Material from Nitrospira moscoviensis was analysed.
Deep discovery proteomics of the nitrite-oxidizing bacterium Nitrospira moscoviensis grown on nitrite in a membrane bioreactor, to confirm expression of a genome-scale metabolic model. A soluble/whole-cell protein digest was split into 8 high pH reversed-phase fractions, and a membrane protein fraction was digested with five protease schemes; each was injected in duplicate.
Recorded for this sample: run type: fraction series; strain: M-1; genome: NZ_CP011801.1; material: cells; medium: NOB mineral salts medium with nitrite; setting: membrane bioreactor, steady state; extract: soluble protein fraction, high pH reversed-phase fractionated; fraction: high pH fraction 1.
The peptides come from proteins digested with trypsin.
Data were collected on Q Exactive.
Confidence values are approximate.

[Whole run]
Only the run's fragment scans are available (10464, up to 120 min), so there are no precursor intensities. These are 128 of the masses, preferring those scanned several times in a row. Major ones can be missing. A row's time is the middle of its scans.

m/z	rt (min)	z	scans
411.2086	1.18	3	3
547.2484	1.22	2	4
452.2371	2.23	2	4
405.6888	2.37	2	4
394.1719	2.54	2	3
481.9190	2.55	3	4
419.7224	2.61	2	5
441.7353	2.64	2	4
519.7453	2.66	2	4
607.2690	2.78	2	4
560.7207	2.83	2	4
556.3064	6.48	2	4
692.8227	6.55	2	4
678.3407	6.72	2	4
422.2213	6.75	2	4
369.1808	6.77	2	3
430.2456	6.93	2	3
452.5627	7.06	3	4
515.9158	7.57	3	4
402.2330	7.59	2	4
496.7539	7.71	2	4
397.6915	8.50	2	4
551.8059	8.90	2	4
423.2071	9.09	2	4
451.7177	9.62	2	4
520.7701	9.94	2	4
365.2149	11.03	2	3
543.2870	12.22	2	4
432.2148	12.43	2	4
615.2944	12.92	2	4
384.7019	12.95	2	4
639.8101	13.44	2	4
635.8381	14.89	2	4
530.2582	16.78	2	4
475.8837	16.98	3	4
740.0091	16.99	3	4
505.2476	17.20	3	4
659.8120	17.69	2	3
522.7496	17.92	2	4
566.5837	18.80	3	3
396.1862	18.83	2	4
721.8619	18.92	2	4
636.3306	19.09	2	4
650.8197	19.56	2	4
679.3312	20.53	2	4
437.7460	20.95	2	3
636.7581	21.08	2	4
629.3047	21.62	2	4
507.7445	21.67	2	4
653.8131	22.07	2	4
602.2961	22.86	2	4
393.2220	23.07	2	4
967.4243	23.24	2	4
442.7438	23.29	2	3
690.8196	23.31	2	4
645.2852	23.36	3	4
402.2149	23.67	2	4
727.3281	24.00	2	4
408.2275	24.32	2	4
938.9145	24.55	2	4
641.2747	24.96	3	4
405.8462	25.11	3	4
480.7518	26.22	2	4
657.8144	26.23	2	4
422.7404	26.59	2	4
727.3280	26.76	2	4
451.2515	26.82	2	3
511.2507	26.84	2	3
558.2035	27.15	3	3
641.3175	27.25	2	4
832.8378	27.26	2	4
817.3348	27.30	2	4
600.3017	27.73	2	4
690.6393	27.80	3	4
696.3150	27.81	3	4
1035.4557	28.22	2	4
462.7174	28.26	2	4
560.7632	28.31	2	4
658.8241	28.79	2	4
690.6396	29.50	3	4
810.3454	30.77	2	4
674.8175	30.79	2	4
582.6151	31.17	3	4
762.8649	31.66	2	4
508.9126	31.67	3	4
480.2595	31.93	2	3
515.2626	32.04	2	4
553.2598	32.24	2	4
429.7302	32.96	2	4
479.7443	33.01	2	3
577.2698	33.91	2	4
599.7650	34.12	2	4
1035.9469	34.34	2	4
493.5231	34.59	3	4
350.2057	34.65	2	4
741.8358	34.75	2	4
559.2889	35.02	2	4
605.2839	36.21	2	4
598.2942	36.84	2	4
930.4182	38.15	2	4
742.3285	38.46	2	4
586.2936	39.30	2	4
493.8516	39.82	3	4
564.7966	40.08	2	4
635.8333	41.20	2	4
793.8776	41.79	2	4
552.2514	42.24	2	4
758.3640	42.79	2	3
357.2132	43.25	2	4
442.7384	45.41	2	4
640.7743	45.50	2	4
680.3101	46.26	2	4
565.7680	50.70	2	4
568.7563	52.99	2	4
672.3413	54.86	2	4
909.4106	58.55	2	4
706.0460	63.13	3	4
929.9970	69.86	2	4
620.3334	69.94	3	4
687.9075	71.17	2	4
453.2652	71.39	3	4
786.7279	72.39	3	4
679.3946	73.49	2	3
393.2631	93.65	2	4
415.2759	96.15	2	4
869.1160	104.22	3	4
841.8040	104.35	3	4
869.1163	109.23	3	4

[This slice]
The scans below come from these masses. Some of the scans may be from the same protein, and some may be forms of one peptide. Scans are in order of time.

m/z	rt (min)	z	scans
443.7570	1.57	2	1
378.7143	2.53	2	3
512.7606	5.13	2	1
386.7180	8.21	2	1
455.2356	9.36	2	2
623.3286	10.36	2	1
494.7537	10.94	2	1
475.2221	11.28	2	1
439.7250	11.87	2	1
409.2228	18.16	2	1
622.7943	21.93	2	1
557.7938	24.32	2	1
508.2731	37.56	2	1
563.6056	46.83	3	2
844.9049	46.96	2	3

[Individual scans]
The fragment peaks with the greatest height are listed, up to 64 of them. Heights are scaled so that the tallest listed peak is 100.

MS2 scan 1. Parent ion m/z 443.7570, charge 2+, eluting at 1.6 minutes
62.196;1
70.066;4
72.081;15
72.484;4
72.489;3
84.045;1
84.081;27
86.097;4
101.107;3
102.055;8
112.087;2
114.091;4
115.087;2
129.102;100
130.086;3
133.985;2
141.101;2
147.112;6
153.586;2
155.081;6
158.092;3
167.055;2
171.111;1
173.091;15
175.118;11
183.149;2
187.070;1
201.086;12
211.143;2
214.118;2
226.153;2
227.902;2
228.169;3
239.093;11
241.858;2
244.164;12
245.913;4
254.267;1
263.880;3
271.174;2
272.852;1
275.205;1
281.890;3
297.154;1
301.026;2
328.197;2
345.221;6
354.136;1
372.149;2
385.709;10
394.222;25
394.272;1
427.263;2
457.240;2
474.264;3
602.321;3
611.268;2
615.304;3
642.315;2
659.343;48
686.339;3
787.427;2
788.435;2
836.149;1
Matches:
1. VKGQEGIR | 0.98
Fragment annotation: y6 (659.34), immonium K-NH3 (84.08), y7^2+ (394.22), immonium V (72.08), y1 (175.12), y7-NH3^2+ (385.71), immonium E (102.06), y3 (345.22), immonium L/I (86.10), y4 (474.26), y1-NH3 (158.09), b2 (228.17), y5 (602.32), immonium K (101.11), int(GQEG) (372.15), y4-NH3 (457.24), y6-NH3 (642.32), b2-NH3 (211.14), y3-NH3 (328.20), immonium R-NH3 (112.09), y2-NH3 (271.17), immonium E-H2O (84.05)

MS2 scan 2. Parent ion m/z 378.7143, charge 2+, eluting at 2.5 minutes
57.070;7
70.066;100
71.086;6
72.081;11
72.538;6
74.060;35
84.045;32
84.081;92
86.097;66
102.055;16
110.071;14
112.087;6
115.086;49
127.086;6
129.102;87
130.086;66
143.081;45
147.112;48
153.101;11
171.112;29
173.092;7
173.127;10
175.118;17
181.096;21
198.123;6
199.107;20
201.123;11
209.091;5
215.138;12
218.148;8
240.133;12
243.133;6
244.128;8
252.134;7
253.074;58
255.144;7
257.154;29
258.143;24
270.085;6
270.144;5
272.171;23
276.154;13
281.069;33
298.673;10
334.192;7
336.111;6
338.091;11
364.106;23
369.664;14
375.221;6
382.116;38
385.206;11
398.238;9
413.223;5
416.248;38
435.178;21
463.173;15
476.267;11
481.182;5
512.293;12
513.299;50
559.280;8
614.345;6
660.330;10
Matches:
1. AATPPTAK | 0.75
Fragment annotation: immonium P (70.07), immonium K-NH3 (84.08), y1-H2O (129.10), y1-NH3 (130.09), y5 (513.30), a2 (115.09), y1 (147.11), b2 (143.08), y4 (416.25), immonium T (74.06), y5^2+ (257.15), y2-NH3 (201.12), y6-H2O^2+ (298.67), y4-H2O (398.24), y2 (218.15), b3 (244.13), y7-H2O^2+ (334.19), int(ATP-H2O) (252.13), y6 (614.35), int(ATP) (270.14)

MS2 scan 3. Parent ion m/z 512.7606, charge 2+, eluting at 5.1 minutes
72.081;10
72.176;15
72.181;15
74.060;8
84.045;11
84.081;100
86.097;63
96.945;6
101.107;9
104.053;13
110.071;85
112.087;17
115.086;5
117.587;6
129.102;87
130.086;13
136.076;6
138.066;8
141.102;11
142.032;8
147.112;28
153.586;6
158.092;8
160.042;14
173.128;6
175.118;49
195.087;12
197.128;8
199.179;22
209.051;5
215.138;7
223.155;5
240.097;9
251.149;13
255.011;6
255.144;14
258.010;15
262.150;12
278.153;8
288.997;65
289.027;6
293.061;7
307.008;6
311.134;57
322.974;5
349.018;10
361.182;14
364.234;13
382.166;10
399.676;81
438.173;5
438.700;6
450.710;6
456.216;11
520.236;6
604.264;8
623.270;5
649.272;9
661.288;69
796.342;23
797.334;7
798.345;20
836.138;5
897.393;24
Matches:
1. ILHGQDADR | 0.95
Fragment annotation: immonium H (110.07), y7^2+ (399.68), y6 (661.29), immonium L/I (86.10), y1 (175.12), a2 (199.18), y7 (798.35), immonium R-NH3 (112.09), y3 (361.18), b3 (364.23), immonium Q-NH3 (84.05), y8^2+ (456.22), y1-NH3 (158.09), y5 (604.26), int(HGQD) (438.17)

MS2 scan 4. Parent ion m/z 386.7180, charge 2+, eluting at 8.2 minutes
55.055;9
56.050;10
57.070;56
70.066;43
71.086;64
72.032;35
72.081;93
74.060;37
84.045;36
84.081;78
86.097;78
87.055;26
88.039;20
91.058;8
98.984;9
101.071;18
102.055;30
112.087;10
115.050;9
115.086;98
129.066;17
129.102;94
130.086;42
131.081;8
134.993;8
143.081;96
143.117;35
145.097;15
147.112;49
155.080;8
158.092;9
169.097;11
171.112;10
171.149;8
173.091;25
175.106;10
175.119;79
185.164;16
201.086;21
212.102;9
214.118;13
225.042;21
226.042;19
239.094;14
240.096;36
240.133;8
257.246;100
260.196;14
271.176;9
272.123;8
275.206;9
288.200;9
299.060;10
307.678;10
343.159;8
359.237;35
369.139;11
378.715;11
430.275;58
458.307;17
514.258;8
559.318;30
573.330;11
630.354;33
Matches:
1. AAAEAAIR | 0.99
Fragment annotation: a2 (115.09), b2 (143.08), y1 (175.12), immonium L/I (86.10), y4 (430.28), immonium E-H2O (84.05), y3 (359.24), y6 (630.35), y5 (559.32), immonium E (102.06), b3 (214.12), immonium R-NH3 (112.09), y1-NH3 (158.09), y2-NH3 (271.18), y2 (288.20), int(AAE) (272.12), b4 (343.16)

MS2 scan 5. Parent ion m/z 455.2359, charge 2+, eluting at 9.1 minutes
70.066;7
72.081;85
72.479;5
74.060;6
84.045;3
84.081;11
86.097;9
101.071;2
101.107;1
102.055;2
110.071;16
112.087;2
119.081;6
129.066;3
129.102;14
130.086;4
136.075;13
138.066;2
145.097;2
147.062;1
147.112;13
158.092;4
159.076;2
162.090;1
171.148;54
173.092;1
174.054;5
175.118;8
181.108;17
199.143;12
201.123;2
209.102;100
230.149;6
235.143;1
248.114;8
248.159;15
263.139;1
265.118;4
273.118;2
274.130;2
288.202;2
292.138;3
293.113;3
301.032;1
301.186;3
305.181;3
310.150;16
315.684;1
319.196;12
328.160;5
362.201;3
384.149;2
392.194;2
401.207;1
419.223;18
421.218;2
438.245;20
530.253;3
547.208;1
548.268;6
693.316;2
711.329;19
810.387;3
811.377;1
Matches:
1. VVYEGGGTK | 0.99
Fragment annotation: immonium V (72.08), a2 (171.15), y7 (711.33), y5 (419.22), y2 (248.16), y1-H2O (129.10), immonium Y (136.08), y1 (147.11), b2 (199.14), immonium K-NH3 (84.08), y2-H2O (230.15), immonium T (74.06), b5 (548.27), y1-NH3 (130.09), int(YE-CO) (265.12), y8 (810.39), immonium E-H2O (84.05), y3 (305.18), b5-H2O (530.25), int(YE) (293.11), b3 (362.20), y7-H2O (693.32), immonium E (102.06), int(GGGT) (273.12), int(GT) (159.08), int(VY-CO) (235.14), y4-NH3^2+ (173.09), y5-H2O (401.21), immonium K (101.11), int(VY) (263.14)

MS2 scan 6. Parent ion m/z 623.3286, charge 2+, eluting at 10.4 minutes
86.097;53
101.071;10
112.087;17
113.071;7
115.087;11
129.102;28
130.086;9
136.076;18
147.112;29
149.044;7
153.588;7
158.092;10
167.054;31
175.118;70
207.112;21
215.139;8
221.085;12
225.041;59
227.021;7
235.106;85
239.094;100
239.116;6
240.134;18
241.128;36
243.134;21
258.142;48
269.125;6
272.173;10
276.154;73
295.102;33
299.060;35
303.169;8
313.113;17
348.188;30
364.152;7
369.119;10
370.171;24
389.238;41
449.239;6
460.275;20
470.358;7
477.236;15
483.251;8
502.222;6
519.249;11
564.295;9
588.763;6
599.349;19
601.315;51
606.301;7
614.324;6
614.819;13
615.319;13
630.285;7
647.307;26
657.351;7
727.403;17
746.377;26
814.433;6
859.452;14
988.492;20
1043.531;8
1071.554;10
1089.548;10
Matches:
1. TRELVQSQER | 0.99
Fragment annotation: y1 (175.12), immonium L/I (86.10), b2-NH3 (241.13), y5 (647.31), y6 (746.38), b3-NH3 (370.17), y8 (988.49), b5 (599.35), b6 (727.40), immonium R-NH3 (112.09), y7 (859.45), precursor-NH3^2+ iso1 (615.32), precursor-NH3^2+ (614.82), y4 (519.25), y1-NH3 (158.09), immonium Q (101.07), b9 (1071.55), y9-NH3^2+ (564.30), b4-NH3 (483.25), y5-NH3 (630.29), precursor-H2O^2+ (614.32), y4-NH3 (502.22), b7 (814.43)

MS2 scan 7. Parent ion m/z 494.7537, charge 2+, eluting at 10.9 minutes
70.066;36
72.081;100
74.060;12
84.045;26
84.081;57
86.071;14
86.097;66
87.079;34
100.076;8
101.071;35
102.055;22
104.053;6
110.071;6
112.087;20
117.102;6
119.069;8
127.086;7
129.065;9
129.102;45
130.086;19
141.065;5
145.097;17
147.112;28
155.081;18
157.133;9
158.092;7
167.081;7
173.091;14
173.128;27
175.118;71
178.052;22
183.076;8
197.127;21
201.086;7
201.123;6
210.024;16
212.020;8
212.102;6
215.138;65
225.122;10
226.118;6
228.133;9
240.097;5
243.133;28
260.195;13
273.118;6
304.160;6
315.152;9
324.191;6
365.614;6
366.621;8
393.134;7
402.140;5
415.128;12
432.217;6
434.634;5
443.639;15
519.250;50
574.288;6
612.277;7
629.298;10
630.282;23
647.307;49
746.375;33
Relative to scan 6, the neutral mass is about 257.15 Da lighter. Recurring here: that scan's y1, y4, y5 and y6.
Matches:
1. ELVQSQER | 0.99
Fragment annotation: immonium V (72.08), y1 (175.12), immonium L/I (86.10), a2 (215.14), y4 (519.25), y5 (647.31), immonium Q (101.07), y6 (746.38), b2 (243.13), immonium E-H2O (84.05), y5-NH3 (630.28), a1 (102.06), immonium R-NH3 (112.09), b2-H2O (225.12), y5-H2O (629.30), y5-H2O^2+ (315.15), int(VQ) (228.13), y1-NH3 (158.09), b3-H2O (324.19), y2 (304.16), y3 (432.22)

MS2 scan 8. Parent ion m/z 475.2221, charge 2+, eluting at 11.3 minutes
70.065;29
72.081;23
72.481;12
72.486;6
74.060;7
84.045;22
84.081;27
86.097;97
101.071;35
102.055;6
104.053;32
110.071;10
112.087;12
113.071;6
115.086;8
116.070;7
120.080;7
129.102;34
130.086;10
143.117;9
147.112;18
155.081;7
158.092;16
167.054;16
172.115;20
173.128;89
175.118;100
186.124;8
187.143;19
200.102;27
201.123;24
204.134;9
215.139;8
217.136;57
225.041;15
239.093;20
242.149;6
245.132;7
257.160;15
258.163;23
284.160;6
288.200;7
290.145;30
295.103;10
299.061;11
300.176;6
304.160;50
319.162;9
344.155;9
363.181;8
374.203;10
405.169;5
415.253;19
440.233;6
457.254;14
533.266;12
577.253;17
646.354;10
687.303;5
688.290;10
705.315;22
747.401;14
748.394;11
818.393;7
Matches:
1. MLQSADER | 0.85
Fragment annotation: y1 (175.12), immonium L/I (86.10), a2 (217.14), y2 (304.16), immonium Q (101.07), immonium M (104.05), y6 (705.32), immonium E-H2O (84.05), y5 (577.25), y1-NH3 (158.09), immonium R-NH3 (112.09), y6-NH3 (688.29), y6-H2O^2+ (344.16), b2 (245.13), y7 (818.39), immonium E (102.06), y6-H2O (687.30)
Looks chimeric with: SITLKDDR (2+, m/z 474.26): b2 (201.12), y2 (290.15), y3 (405.17), b4 (415.25), y4 (533.27), y6 (747.40)

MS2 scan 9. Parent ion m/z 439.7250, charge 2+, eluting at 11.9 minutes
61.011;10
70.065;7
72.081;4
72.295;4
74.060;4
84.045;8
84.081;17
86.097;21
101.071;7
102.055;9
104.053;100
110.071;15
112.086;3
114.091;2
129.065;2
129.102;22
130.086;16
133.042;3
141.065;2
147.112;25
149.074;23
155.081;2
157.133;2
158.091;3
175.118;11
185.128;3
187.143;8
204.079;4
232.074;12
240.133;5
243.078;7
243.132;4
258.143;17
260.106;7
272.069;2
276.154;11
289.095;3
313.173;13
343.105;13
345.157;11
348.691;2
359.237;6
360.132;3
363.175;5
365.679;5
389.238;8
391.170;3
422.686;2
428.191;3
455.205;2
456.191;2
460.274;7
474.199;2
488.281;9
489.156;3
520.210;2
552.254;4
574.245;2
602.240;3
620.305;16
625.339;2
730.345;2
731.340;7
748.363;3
Matches:
1. (pyro)-QAAHEALR | 0.99
Fragment annotation: immonium L/I (86.10), immonium H (110.07), y5^2+ (313.17), y1 (175.12), y4 (488.28), immonium E (102.06), a1 (84.05), immonium Q (101.07), y3 (359.24), a4 (363.18), y1-NH3 (158.09), b4 (391.17), immonium R-NH3 (112.09), a2 (155.08), y5 (625.34), y6^2+ (348.69), b5 (520.21)

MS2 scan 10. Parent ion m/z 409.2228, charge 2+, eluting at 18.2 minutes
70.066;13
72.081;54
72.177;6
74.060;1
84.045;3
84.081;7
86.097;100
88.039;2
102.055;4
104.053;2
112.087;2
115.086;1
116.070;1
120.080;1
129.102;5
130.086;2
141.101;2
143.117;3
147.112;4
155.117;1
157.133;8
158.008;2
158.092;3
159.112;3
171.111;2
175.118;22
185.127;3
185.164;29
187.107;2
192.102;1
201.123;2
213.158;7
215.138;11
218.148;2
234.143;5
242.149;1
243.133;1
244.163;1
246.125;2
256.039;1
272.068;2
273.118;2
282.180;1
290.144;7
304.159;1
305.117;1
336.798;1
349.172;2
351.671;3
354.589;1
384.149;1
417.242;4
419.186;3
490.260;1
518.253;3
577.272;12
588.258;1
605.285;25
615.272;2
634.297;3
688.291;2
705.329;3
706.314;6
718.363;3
Matches:
1. VLSVEDR | 0.95
Fragment annotation: immonium L/I (86.10), immonium V (72.08), a2 (185.16), y5 (605.29), y1 (175.12), b2 (213.16), y2 (290.14), immonium E (102.06), y1-NH3 (158.09), y6 (718.36), y4 (518.25), y3 (419.19), immonium E-H2O (84.05), int(SV-CO) (159.11), immonium R-NH3 (112.09), int(LS) (201.12), immonium D (88.04), int(SV) (187.11), y2-NH3 (273.12), b3-H2O (282.18), y5-NH3 (588.26)

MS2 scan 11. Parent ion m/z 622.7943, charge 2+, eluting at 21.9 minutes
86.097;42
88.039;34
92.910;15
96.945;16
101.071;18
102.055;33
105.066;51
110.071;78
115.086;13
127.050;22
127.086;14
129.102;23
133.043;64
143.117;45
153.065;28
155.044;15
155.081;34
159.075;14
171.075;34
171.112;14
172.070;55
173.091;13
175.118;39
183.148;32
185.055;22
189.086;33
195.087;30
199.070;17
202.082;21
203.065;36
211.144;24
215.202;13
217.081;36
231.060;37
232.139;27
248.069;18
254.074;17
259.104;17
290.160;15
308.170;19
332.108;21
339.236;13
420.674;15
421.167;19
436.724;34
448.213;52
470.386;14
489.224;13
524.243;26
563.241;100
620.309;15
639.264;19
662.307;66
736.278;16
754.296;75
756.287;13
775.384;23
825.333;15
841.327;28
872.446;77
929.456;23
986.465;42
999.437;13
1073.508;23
Matches:
1. GNSGGPLVDSEGR | 0.99
Fragment annotation: y5 (563.24), y8 (872.45), y6 (662.31), b2 (172.07), y4 (448.21), immonium L/I (86.10), y1 (175.12), immonium D (88.04), y8^2+ (436.72), immonium E (102.06), y2 (232.14), y11 (1073.51), y7 (775.38), y9 (929.46), int(SGG) (202.08), int(DSE) (332.11), b3 (259.10), b2-NH3 (155.04)

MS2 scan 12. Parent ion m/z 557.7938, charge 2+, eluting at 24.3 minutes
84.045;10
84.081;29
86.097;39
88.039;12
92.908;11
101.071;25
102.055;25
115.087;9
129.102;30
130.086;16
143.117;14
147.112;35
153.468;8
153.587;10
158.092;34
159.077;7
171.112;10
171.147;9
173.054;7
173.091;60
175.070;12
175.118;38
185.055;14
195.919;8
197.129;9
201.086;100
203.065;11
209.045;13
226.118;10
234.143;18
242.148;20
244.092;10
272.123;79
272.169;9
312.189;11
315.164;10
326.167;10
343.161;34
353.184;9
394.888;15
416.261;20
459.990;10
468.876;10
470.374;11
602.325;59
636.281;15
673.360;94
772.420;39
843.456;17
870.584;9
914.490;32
Matches:
1. AEAAVAGEGIAR | 0.99
Fragment annotation: b2 (201.09), y7 (673.36), b3 (272.12), a2 (173.09), y6 (602.33), y8 (772.42), immonium L/I (86.10), y1 (175.12), y1-NH3 (158.09), b4 (343.16), y10 (914.49), immonium E (102.06), int(AAV) (242.15), y4 (416.26), y9 (843.46), int(AV-CO) (143.12), a4 (315.16), immonium E-H2O (84.05), int(AV) (171.11), int(GEG) (244.09)

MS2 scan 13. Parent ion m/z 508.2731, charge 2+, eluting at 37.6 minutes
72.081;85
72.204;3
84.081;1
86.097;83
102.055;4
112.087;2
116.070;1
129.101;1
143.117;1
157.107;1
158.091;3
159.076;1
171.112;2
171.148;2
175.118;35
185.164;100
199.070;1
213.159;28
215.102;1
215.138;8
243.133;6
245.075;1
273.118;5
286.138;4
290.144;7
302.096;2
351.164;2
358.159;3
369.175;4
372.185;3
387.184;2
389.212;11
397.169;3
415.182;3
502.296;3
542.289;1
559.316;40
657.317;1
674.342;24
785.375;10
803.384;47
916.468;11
Matches:
1. VLEDGLVDR | 0.99
Fragment annotation: a2 (185.16), immonium V (72.08), immonium L/I (86.10), y7 (803.38), y5 (559.32), y1 (175.12), b2 (213.16), y6 (674.34), y3 (389.21), y8 (916.47), y7-H2O (785.38), int(LE-CO) (215.14), y2 (290.14), int(LE) (243.13), y2-NH3 (273.12), int(DGL) (286.14), immonium E (102.06), y3-NH3 (372.19), y4 (502.30), y1-NH3 (158.09), int(LEDG) (415.18), int(LED) (358.16), immonium R-NH3 (112.09), int(EDG) (302.10), int(GL) (171.11), int(VD) (215.10), y6-NH3 (657.32), y5-NH3 (542.29), int(GL-CO) (143.12), y1-H2O (157.11), int(ED) (245.08)

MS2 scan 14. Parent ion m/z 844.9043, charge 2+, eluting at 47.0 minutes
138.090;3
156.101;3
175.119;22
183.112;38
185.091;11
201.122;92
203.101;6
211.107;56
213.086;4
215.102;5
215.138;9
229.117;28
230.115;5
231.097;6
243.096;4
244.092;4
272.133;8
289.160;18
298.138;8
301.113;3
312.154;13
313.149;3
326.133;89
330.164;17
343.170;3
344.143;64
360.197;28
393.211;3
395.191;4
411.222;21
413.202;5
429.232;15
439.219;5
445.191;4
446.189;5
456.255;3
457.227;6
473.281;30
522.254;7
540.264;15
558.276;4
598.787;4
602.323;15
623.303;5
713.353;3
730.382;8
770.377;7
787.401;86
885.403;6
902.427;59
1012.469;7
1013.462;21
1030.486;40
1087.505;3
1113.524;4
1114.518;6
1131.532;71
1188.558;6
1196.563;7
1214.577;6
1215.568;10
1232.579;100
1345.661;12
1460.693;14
Matches:
1. EVDITTQDGQELANR | 0.99
Fragment annotation: y11 (1232.58), a2 (201.12), b3-H2O (326.13), y7 (787.40), y10 (1131.53), b3 (344.14), y8 (902.43), b2-H2O (211.11), y9 (1030.49), y4 (473.28), y3 (360.20), b2 (229.12), y1 (175.12), y9-NH3 (1013.46), y2 (289.16), int(DIT) (330.16), y5 (602.32), a4 (429.23), b5-H2O (540.26), y13 (1460.69), int(DIT-H2O) (312.15), y12 (1345.66), int(TT-H2O) (185.09), int(IT) (215.14), y2-NH3 (272.13), y6 (730.38), y7-NH3 (770.38), y9-H2O (1012.47), y11-H2O (1214.58), b4 (457.23), int(TT) (203.10), y10-H2O iso1 (1114.52), y8-NH3 (885.40), b4-H2O (439.22), int(TTQD) (446.19), int(VD) (215.10), b5 (558.28), int(QD) (244.09), y10-H2O (1113.52), y6-NH3 (713.35), y3-NH3 (343.17), y4-NH3 (456.26), int(QDG) (301.11)

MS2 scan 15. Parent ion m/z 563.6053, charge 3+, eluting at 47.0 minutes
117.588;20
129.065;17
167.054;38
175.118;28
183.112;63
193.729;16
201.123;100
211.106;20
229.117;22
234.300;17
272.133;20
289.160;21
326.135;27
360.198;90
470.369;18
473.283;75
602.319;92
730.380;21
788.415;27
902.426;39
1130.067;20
The same neutral mass as scan 14, in a different charge state and at about the same time. Shared peaks include that scan's b2, y1, y2, y3, y4, y5, y6 and y8.
Matches:
1. EVDITTQDGQELANR | 0.99
Fragment annotation: a2 (201.12), y5 (602.32), y3 (360.20), y4 (473.28), y8 (902.43), y1 (175.12), b3-H2O (326.14), b2 (229.12), y2 (289.16), y6 (730.38), y2-NH3 (272.13), b2-H2O (211.11)

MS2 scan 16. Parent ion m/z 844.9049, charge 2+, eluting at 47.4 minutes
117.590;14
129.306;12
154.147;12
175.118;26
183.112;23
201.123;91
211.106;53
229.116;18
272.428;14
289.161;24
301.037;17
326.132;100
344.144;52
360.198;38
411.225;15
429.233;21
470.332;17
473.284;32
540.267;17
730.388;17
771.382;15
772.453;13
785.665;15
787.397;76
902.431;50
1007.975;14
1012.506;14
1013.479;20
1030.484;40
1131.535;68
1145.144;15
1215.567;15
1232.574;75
The same neutral mass as scan 15, in a different charge state and at about the same time. Shared peaks include that scan's b2, y1, y2, y3, y4, y6 and y8.
Matches:
1. EVDITTQDGQELANR | 0.99
Fragment annotation: b3-H2O (326.13), a2 (201.12), b7 (787.40), y11 (1232.57), y10 (1131.54), b2-H2O (211.11), b3 (344.14), y8 (902.43), y9 (1030.48), y3 (360.20), y4 (473.28), y1 (175.12), y2 (289.16), int(VDIT) (429.23), y9-NH3 (1013.48), b2 (229.12), y6 (730.39), b5-H2O (540.27), y11-NH3 (1215.57), y14-H2O^2+ (771.38)

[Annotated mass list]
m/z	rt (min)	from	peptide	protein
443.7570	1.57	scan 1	VKGQEGIR	Antitoxin VapB11 (A0A0K2GHL0)
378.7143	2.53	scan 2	AATPPTAK (uncertain)	Peptidase C14 caspase domain-containing protein (A0A0K2GGK9), if the peptide is right
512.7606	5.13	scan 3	ILHGQDADR	aroF
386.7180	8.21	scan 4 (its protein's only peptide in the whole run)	AAAEAAIR	aspC (rests on one peptide)
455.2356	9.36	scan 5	VVYEGGGTK	Peptidase C14 caspase domain-containing protein (A0A0K2GGK9)
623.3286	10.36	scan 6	TRELVQSQER	Putative Histidine kinase family (A0A0K2GER9)
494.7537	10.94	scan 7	ELVQSQER	Putative Histidine kinase family (A0A0K2GER9)
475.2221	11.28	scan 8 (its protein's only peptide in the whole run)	MLQSADER	DUF2442 domain-containing protein (A0A0K2GGB4) (rests on one peptide)
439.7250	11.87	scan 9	(pyro)-QAAHEALR	Putative Histidine kinase family (A0A0K2GER9)
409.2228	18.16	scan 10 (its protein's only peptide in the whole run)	VLSVEDR	OmpA-like domain-containing protein (A0A0K2G6X2) (rests on one peptide)
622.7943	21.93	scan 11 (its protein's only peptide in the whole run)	GNSGGPLVDSEGR	Trypsin-like serine protease (A0A0K2GHP7) (rests on one peptide)
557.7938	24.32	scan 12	AEAAVAGEGIAR	aroF
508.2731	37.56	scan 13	VLEDGLVDR	nifA
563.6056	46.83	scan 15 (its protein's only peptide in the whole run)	EVDITTQDGQELANR	Putative Thioredoxin (A0A0K2GDI8) (rests on one peptide)
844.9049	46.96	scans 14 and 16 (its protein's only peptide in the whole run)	EVDITTQDGQELANR	Putative Thioredoxin (A0A0K2GDI8) (rests on one peptide)

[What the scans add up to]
- Scans 3 and 12: 2 peptides of Phospho-2-dehydro-3-deoxyheptonate aldolase (aroF, A0A0K2GFW6). These scans cover residues 46-54 and 251-262 of its 352 residues.
- Scans 6, 7 and 9: 3 peptides of Putative Histidine kinase family (NITMOv2_2701, A0A0K2GER9). These scans cover residues 250-257 and 271-280 of its 685 residues.